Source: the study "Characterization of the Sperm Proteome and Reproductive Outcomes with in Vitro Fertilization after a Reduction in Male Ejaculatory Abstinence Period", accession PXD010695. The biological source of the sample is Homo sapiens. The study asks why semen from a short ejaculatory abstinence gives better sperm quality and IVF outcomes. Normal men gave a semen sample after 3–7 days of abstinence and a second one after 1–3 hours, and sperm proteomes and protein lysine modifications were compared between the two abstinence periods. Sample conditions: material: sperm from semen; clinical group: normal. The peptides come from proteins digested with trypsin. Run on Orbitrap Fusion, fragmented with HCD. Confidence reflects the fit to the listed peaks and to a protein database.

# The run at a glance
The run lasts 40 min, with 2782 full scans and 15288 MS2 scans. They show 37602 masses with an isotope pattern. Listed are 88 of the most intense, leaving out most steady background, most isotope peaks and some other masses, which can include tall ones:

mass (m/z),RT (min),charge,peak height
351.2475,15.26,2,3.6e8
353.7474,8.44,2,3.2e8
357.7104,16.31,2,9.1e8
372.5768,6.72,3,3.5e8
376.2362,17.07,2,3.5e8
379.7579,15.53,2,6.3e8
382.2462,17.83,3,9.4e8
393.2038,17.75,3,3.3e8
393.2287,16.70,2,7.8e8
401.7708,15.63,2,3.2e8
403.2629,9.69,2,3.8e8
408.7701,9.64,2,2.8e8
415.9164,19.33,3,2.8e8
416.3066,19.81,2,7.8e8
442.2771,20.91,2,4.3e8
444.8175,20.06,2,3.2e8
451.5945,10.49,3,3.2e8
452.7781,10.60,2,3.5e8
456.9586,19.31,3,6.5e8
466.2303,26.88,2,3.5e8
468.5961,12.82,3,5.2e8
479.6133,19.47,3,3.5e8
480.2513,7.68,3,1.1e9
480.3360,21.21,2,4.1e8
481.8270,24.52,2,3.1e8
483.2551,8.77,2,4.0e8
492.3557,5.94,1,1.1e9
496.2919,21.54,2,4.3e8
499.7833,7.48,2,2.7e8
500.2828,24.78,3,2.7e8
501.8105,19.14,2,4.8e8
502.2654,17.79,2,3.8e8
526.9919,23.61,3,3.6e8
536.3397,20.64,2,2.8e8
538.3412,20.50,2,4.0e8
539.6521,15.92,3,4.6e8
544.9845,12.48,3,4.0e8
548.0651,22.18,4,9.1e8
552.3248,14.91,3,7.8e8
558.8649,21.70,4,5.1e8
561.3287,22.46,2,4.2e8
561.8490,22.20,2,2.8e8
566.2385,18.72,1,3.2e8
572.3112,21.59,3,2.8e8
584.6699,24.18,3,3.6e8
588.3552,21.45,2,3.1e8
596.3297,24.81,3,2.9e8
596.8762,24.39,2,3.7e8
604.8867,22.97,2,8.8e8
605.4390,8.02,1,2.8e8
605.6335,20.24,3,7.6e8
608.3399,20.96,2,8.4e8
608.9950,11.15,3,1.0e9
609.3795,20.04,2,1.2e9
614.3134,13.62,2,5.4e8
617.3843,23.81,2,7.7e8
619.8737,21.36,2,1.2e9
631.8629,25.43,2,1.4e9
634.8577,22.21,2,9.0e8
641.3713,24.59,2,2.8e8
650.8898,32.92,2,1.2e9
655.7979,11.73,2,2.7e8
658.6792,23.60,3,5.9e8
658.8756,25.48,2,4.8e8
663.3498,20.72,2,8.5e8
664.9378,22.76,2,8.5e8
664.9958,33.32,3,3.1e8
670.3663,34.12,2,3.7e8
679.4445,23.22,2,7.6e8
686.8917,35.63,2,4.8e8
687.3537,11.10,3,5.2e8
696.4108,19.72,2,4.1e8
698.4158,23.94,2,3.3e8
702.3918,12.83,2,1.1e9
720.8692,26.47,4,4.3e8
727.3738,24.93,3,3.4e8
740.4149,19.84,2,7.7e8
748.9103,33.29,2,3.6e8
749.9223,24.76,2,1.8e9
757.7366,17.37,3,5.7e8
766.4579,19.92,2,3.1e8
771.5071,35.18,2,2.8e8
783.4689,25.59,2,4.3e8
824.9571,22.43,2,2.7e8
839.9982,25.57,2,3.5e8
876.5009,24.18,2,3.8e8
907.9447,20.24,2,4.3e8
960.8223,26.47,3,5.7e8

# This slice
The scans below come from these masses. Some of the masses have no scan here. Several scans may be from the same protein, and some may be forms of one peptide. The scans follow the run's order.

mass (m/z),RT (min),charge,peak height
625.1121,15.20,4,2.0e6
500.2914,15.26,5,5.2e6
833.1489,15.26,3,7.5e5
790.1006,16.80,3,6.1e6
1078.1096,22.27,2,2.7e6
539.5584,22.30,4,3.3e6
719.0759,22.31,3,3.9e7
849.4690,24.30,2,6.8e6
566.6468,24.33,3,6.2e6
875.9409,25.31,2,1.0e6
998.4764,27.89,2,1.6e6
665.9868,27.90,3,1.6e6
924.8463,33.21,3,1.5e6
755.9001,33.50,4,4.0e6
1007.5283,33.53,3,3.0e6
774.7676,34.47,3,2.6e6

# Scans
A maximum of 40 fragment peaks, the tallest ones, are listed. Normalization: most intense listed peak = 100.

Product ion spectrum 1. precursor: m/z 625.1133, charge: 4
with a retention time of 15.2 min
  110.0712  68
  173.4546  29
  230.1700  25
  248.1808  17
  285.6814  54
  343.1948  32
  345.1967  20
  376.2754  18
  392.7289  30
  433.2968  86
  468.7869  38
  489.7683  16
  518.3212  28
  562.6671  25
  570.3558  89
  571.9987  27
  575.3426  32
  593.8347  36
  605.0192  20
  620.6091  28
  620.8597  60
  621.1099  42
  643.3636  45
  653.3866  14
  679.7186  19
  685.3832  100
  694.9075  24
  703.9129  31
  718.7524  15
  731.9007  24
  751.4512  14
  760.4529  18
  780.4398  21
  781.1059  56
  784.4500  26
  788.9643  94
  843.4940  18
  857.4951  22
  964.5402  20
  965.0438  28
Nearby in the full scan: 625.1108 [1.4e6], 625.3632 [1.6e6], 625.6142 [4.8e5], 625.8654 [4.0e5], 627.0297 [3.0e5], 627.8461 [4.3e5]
Interpretation: [TMT6plex]-DK[TMT6plex]PHVNVGTIGHVDHGK[TMT6plex]
Estimated probability: 0.99
Protein: Elongation factor Tu, mitochondrial (TUFM, P49411)
Fragment ions: 110.07 [Imm-H]; 230.17 [whole tag]; 285.68 [y3++]; 343.19 [y4++]; 345.20 [b1]; 376.28 [y1]; 392.73 [y5++]; 433.30 [y2]; 468.79 [b4++]; 489.77 [y7++]; 518.32 [b5++]; 570.36 [y3]; 572.00 [b12+++]; 575.34 [b6++]; 605.02 [b13+++]; 620.61 [precursor-H2O++++]; 620.86 [precursor-NH3++++]; 621.11 [precursor-NH3++++ 13C]; 643.36 [b14+++]; 653.39 [b8++]; 685.38 [y4]; 694.91 [b9-H2O++]; 703.91 [b9++]; 731.90 [y12++]; 751.45 [b10-H2O++]; 760.45 [b10++]; 784.45 [y5]; 788.96 [b11++]; 857.50 [b12++]; 964.54 [b14++]; 965.04 [b14++ 13C]

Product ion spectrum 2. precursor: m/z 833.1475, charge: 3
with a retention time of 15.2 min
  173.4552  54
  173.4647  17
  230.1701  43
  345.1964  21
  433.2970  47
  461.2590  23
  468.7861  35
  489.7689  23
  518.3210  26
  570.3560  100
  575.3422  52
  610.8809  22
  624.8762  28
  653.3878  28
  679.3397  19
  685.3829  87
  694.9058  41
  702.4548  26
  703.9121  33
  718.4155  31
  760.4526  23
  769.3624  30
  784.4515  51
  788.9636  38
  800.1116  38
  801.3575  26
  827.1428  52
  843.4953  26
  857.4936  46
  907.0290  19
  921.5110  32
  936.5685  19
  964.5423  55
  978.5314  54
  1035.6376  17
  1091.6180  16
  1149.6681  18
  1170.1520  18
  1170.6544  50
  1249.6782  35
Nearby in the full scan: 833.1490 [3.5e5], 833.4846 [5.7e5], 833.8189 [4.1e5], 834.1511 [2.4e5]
Same neutral mass as scan 1, at another charge and at about the same time. Shared peaks include scan 1's b11++, b12++, b14++, y2, y3, y4, y5 and y7++.
Interpretation: [TMT6plex]-DK[TMT6plex]PHVNVGTIGHVDHGK[TMT6plex]
Estimated probability: 0.99
Protein: Elongation factor Tu, mitochondrial (TUFM, P49411)
Fragment ions: 230.17 [whole tag]; 345.20 [b1]; 433.30 [y2]; 461.26 [y6++]; 468.79 [b4++]; 489.77 [y7++]; 518.32 [b5++]; 570.36 [y3]; 575.34 [b6++]; 624.88 [b7++]; 653.39 [b8++]; 685.38 [y4]; 694.91 [b9-H2O++]; 702.45 [b2]; 703.91 [b9++]; 718.42 [y16+++]; 760.45 [b10++]; 784.45 [y5]; 788.96 [b11++]; 827.14 [precursor-H2O+++]; 857.49 [b12++]; 907.03 [b13++]; 921.51 [y6]; 936.57 [b4]; 964.54 [b14++]; 978.53 [y7]; 1035.64 [b5]; 1091.62 [y8]; 1149.67 [b6]; 1249.68 [y10]

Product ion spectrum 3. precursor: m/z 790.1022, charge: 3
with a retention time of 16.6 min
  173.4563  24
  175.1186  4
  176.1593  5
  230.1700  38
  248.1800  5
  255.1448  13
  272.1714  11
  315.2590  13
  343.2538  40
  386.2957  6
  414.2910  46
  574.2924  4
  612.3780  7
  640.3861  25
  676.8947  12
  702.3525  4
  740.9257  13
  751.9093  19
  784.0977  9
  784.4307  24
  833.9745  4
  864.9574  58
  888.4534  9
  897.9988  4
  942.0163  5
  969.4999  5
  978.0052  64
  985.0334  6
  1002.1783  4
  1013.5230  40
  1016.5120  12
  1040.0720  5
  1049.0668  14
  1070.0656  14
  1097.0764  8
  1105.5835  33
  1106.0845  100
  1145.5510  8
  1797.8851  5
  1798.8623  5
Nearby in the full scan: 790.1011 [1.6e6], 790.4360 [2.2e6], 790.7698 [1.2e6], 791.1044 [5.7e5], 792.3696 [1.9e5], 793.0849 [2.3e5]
Interpretation: [TMT6plex]-LAPEPEK[TMT6plex]EQVSQSSQPR
Estimated probability: 0.99
Protein: Specifically androgen-regulated gene protein (SARG, Q9BW04)
Fragment ions: 175.12 [y1]; 230.17 [whole tag]; 255.14 [y2-NH3]; 272.17 [y2]; 315.26 [a1]; 343.25 [b1]; 386.30 [a2]; 414.29 [b2]; 574.29 [y5]; 612.38 [b7++]; 640.39 [b4]; 676.89 [b8++]; 702.35 [y6]; 740.93 [b9++]; 751.91 [y11++]; 784.10 [precursor-H2O+++]; 784.43 [precursor-NH3+++]; 833.97 [b11++]; 864.96 [y13++]; 888.45 [y8]; 898.00 [b12++]; 969.50 [y15-NH3++]; 978.01 [y15++]; 985.03 [b14++]; 1013.52 [y16++]; 1016.51 [y9]; 1049.07 [b15++]; 1145.55 [y10]

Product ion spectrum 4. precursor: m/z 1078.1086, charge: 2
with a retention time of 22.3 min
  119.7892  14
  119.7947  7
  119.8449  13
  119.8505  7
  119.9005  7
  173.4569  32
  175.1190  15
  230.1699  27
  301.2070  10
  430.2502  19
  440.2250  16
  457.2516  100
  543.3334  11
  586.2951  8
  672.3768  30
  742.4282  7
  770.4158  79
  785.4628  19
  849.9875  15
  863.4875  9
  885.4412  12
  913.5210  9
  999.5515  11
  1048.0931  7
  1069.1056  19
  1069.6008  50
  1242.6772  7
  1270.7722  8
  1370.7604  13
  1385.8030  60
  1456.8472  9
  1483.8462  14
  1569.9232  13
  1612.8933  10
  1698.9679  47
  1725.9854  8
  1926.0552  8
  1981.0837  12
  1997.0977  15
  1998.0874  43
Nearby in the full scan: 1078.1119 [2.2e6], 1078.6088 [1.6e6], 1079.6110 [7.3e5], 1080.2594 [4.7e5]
Interpretation: [TMT6plex]-AELEIQK[TMT6plex]DALEPGQR
Estimated probability: 0.99
Protein: Adenine phosphoribosyltransferase (APRT, P07741)
Fragment ions: 175.12 [y1]; 230.17 [whole tag]; 301.21 [b1]; 430.25 [b2]; 440.23 [y4-NH3]; 457.25 [y4]; 543.33 [b3]; 586.30 [y5]; 672.38 [b4]; 742.43 [y11++]; 770.42 [y7]; 785.46 [b5]; 849.99 [b11++]; 863.49 [y13++]; 885.44 [y8]; 913.52 [b6]; 1069.11 [precursor-H2O++]; 1069.60 [precursor-NH3++]; 1270.77 [b7]; 1370.76 [y10]; 1385.80 [b8]; 1456.85 [b9]; 1483.85 [y11]; 1569.92 [b10]; 1612.89 [y12]; 1698.97 [b11]; 1981.08 [b14]

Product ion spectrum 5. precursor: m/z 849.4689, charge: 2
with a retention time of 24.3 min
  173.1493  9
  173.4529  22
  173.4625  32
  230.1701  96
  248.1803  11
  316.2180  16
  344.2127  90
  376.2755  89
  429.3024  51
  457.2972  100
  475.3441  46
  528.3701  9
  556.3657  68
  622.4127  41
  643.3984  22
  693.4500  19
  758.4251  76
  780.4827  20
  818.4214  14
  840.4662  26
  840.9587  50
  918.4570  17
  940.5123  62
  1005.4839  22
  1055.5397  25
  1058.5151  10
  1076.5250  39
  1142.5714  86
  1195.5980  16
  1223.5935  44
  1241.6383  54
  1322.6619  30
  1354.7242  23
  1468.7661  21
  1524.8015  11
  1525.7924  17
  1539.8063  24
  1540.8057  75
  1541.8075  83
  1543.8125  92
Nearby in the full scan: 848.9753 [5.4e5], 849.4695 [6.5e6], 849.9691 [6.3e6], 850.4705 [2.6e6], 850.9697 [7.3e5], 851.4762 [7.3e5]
Interpretation: [TMT6plex]-NIVSDC[Carbamidomethyl]SAFVK[TMT6plex]
Estimated probability: 0.99
Protein: Long-chain-fatty-acid--CoA ligase 1 (ACSL1, P33121)
Fragment ions: 230.17 [whole tag]; 316.22 [a1]; 344.21 [b1]; 376.28 [y1]; 429.30 [a2]; 457.30 [b2]; 475.34 [y2]; 528.37 [a3]; 556.37 [b3]; 622.41 [y3]; 643.40 [b4]; 693.45 [y4]; 758.43 [b5]; 780.48 [y5]; 840.47 [precursor-H2O++]; 840.96 [precursor-NH3++]; 918.46 [b6]; 940.51 [y6]; 1005.48 [b7]; 1055.54 [y7]; 1058.52 [b8-H2O]; 1076.53 [b8]; 1142.57 [y8]; 1195.60 [a9]; 1223.59 [b9]; 1241.64 [y9]; 1322.66 [b10]; 1354.72 [y10]

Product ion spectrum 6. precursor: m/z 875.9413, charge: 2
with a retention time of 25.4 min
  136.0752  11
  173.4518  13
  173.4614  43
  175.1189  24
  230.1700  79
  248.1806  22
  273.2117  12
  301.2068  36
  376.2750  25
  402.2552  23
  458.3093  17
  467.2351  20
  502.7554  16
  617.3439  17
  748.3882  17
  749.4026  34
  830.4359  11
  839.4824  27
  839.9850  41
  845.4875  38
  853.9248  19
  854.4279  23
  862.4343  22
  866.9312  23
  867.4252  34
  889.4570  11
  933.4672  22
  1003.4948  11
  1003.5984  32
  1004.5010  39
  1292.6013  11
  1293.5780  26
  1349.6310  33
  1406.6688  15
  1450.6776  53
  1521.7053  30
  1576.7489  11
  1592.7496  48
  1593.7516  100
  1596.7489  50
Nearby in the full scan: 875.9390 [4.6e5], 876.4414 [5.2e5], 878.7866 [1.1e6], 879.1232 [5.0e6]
Interpretation: [TMT6plex]-ATGGTMNAAC[Carbamidomethyl]ELLGR
Estimated probability: 0.99
Protein: Adenine phosphoribosyltransferase (APRT, P07741)
Fragment ions: 175.12 [y1]; 230.17 [whole tag]; 273.21 [a1]; 301.21 [b1]; 402.26 [b2]; 458.31 [y4]; 617.34 [b5]; 748.39 [b6]; 862.43 [b7]; 866.93 [precursor-H2O++]; 867.43 [precursor-NH3++]; 889.46 [y8]; 933.47 [b8]; 1003.49 [y9]; 1004.50 [b9]; 1292.60 [y12]; 1293.58 [b11]; 1349.63 [y13]; 1406.67 [b12]; 1450.68 [y14]; 1576.75 [b14]

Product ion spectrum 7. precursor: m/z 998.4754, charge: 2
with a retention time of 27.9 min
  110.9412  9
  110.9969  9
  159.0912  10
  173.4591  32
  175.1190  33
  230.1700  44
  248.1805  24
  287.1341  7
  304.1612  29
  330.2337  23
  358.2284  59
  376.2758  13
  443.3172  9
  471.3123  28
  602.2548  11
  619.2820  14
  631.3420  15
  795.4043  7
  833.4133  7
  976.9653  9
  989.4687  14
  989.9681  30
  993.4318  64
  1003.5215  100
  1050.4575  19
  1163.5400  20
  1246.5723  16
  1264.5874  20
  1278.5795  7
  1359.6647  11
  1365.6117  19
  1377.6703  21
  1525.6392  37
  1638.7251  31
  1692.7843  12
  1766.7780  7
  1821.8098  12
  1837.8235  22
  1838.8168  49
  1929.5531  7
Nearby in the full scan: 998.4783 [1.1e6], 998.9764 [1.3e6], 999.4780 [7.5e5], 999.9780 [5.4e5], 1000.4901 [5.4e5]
Interpretation: [TMT6plex]-QIC[Carbamidomethyl]SC[Carbamidomethyl]DGLTIWEER
Estimated probability: 0.99
Protein: Copper chaperone for superoxide dismutase (CCS, O14618)
Fragment ions: 159.09 [Imm-W]; 175.12 [y1]; 230.17 [whole tag]; 287.13 [y2-NH3]; 304.16 [y2]; 330.23 [a1]; 358.23 [b1]; 443.32 [a2]; 471.31 [b2]; 602.25 [y4-NH3]; 619.28 [y4]; 631.34 [b3]; 833.41 [y6]; 989.47 [precursor-H2O++]; 989.97 [precursor-NH3++]; 993.43 [b6]; 1003.52 [y8]; 1050.46 [b7]; 1163.54 [b8]; 1246.57 [b9-H2O]; 1264.59 [b9]; 1278.58 [y10]; 1359.66 [b10-H2O]; 1365.61 [y11]; 1377.67 [b10]; 1525.64 [y12]; 1638.73 [y13]; 1692.78 [b12]

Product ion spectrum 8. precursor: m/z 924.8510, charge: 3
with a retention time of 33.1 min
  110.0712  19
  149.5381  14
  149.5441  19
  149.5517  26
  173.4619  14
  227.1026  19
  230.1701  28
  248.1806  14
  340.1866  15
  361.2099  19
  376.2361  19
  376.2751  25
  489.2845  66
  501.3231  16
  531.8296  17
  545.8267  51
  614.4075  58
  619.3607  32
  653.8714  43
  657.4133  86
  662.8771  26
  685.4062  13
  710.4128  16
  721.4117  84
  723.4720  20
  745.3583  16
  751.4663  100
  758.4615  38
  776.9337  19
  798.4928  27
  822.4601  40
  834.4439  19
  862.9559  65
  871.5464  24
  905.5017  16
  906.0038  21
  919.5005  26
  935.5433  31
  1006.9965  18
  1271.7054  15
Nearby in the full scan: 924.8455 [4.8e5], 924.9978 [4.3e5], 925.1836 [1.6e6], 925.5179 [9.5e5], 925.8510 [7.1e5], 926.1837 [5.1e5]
Interpretation: [TMT6plex]-GITLHPELFSIDN[Deamidated]GLLTPTM[Oxidation]K[TMT6plex]
Estimated probability: 0.98
Protein: Long-chain-fatty-acid--CoA ligase 1 (ACSL1, P33121)
Fragment ions: 110.07 [Imm-H]; 227.10 [int PE]; 230.17 [whole tag]; 340.19 [int PEL]; 361.21 [y4++]; 376.24 [b5++]; 376.28 [y1]; 489.28 [b7++]; 501.32 [b3]; 545.83 [b8++]; 614.41 [b4]; 619.36 [b9++]; 653.87 [b10-H2O++]; 657.41 [y4-CH4SO]; 662.88 [b10++]; 710.41 [b11-H2O++]; 721.41 [y4]; 723.47 [a5]; 751.47 [b5]; 758.46 [y5-CH4SO]; 776.93 [b12++]; 822.46 [y5]; 834.44 [b13++]; 862.96 [b14++]; 871.55 [y6-CH4SO]; 919.50 [b15++]; 935.54 [y6]; 1271.71 [y10-CH4SO]

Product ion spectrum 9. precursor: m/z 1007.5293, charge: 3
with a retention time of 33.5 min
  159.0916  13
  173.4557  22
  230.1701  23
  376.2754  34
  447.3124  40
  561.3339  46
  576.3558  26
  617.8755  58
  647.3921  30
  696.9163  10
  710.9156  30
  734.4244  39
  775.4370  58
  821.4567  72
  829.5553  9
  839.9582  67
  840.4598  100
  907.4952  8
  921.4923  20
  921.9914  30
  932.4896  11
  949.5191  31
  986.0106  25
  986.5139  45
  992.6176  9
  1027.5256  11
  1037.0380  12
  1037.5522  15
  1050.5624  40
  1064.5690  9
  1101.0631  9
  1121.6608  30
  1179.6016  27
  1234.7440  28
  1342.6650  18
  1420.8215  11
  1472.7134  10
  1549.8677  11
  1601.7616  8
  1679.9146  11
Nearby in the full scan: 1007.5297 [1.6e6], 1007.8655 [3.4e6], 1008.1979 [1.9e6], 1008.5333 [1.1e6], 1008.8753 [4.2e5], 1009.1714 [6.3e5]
Interpretation: [TMT6plex]-K[TMT6plex]ELYELWEEYETQSSAEAK[TMT6plex]
Estimated probability: 0.99
Protein: 5'-deoxynucleotidase HDDC2 (HDDC2, Q7Z4H3)
Fragment ions: 159.09 [Imm-W]; 230.17 [whole tag]; 376.28 [y1]; 447.31 [y2]; 561.33 [b5++]; 576.36 [y3]; 617.88 [b6++]; 647.39 [y4]; 710.92 [b7++]; 734.42 [y5]; 775.44 [b8++]; 821.46 [y6]; 829.56 [b3]; 839.96 [b9++]; 840.46 [b9++ 13C]; 921.49 [b10++]; 921.99 [b10++ 13C]; 932.49 [y7-NH3]; 949.52 [y7]; 986.01 [b11++]; 986.51 [b11++ 13C]; 992.62 [b4]; 1027.53 [b12-H2O++]; 1050.56 [y8]; 1121.66 [b5]; 1179.60 [y9]; 1234.74 [b6]; 1342.67 [y10]; 1420.82 [b7]; 1549.87 [b8]

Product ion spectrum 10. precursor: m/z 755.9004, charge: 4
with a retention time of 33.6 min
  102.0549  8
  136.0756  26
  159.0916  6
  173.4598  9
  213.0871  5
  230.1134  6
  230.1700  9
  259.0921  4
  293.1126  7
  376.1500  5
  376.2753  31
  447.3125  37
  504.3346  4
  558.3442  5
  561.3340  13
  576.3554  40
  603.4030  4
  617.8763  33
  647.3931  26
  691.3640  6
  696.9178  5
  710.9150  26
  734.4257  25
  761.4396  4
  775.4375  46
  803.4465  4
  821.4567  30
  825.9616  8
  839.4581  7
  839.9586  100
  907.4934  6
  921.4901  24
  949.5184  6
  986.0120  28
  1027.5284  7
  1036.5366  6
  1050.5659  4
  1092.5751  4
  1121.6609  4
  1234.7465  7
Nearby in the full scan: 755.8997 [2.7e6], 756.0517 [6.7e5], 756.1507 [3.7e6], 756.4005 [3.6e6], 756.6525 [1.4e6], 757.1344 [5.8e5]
The same neutral mass as scan 9, in a different charge state and at about the same time. Recurring here: that scan's y1, y2, y3, y4, y5, y6, y7 and y8.
Interpretation: [TMT6plex]-K[TMT6plex]ELYELWEEYETQSSAEAK[TMT6plex]
Estimated probability: 0.99
Protein: 5'-deoxynucleotidase HDDC2 (HDDC2, Q7Z4H3)
Fragment ions: 102.05 [Imm-E]; 136.08 [Imm-Y]; 159.09 [Imm-W]; 230.11 [int TQ]; 230.17 [whole tag]; 259.09 [int EE]; 293.11 [int YE]; 376.28 [y1]; 447.31 [y2]; 558.34 [y3-H2O]; 561.33 [b5++]; 576.36 [y3]; 617.88 [b6++]; 647.39 [y4]; 710.92 [b7++]; 734.43 [y5]; 775.44 [b8++]; 803.45 [y6-H2O]; 821.46 [y6]; 839.96 [b9++]; 921.49 [b10++]; 949.52 [y7]; 986.01 [b11++]; 1027.53 [b12-H2O++]; 1036.54 [b12++]; 1050.57 [y8]; 1121.66 [b5]; 1234.75 [b6]

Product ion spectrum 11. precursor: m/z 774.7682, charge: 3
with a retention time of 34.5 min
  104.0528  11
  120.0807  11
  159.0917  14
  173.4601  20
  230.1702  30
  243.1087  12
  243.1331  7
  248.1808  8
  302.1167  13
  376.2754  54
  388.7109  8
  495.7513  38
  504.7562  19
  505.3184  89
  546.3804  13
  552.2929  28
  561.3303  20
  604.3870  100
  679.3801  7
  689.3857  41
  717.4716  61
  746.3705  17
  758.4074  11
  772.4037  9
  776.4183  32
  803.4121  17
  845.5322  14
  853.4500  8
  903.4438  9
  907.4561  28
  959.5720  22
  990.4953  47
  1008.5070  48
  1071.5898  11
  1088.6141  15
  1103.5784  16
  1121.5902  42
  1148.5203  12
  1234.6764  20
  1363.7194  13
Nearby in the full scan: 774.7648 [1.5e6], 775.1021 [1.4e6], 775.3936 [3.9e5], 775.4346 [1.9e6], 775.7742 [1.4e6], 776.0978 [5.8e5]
Interpretation: [TMT6plex]-TMVQSMTLLENQLVEK[TMT6plex]
Estimated probability: 0.99
Protein: Cilia- and flagella-associated protein 69 (CFAP69, A5D8W1)
Fragment ions: 104.05 [Imm-M]; 230.17 [whole tag]; 243.11 [int NQ]; 243.13 [int LE]; 376.28 [y1]; 505.32 [y2]; 561.33 [b3]; 604.39 [y3]; 689.39 [b4]; 717.47 [y4]; 758.41 [b5-H2O]; 776.42 [b5]; 845.53 [y5]; 907.46 [b6]; 959.57 [y6]; 990.50 [b7-H2O]; 1008.51 [b7]; 1071.59 [y7-NH3]; 1088.61 [y7]; 1103.58 [b8-H2O]; 1121.59 [b8]; 1234.68 [b9]; 1363.72 [b10]

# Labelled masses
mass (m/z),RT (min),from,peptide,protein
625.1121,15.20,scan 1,[TMT6plex]-DK[TMT6plex]PHVNVGTIGHVDHGK[TMT6plex],TUFM
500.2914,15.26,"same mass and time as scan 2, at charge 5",[TMT6plex]-DK[TMT6plex]PHVNVGTIGHVDHGK[TMT6plex],TUFM
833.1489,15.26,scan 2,[TMT6plex]-DK[TMT6plex]PHVNVGTIGHVDHGK[TMT6plex],TUFM
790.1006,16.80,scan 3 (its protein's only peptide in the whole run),[TMT6plex]-LAPEPEK[TMT6plex]EQVSQSSQPR,SARG (rests on one peptide)
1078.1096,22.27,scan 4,[TMT6plex]-AELEIQK[TMT6plex]DALEPGQR,APRT
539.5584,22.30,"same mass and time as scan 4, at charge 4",[TMT6plex]-AELEIQK[TMT6plex]DALEPGQR,APRT
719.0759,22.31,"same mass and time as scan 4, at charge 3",[TMT6plex]-AELEIQK[TMT6plex]DALEPGQR,APRT
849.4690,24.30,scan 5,[TMT6plex]-NIVSDC[Carbamidomethyl]SAFVK[TMT6plex],ACSL1
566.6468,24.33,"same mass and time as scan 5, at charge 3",[TMT6plex]-NIVSDC[Carbamidomethyl]SAFVK[TMT6plex],ACSL1
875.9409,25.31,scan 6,[TMT6plex]-ATGGTMNAAC[Carbamidomethyl]ELLGR,APRT
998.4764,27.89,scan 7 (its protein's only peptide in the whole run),[TMT6plex]-QIC[Carbamidomethyl]SC[Carbamidomethyl]DGLTIWEER,CCS (rests on one peptide)
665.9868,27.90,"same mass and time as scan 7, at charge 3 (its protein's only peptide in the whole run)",[TMT6plex]-QIC[Carbamidomethyl]SC[Carbamidomethyl]DGLTIWEER,CCS (rests on one peptide)
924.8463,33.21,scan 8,[TMT6plex]-GITLHPELFSIDN[Deamidated]GLLTPTM[Oxidation]K[TMT6plex],ACSL1
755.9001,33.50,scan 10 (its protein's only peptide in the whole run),[TMT6plex]-K[TMT6plex]ELYELWEEYETQSSAEAK[TMT6plex],HDDC2 (rests on one peptide)
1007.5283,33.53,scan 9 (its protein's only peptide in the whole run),[TMT6plex]-K[TMT6plex]ELYELWEEYETQSSAEAK[TMT6plex],HDDC2 (rests on one peptide)
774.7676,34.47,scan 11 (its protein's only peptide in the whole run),[TMT6plex]-TMVQSMTLLENQLVEK[TMT6plex],CFAP69 (rests on one peptide)

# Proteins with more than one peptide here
- Scans 4 and 6: 2 peptides of Adenine phosphoribosyltransferase (APRT, P07741). These scans cover residues 108-122 and 131-145 of its 180 residues.
- Scans 5 and 8: 2 peptides of Long-chain-fatty-acid--CoA ligase 1 (ACSL1, P33121). These scans cover residues 292-302 and 655-675 of its 698 residues.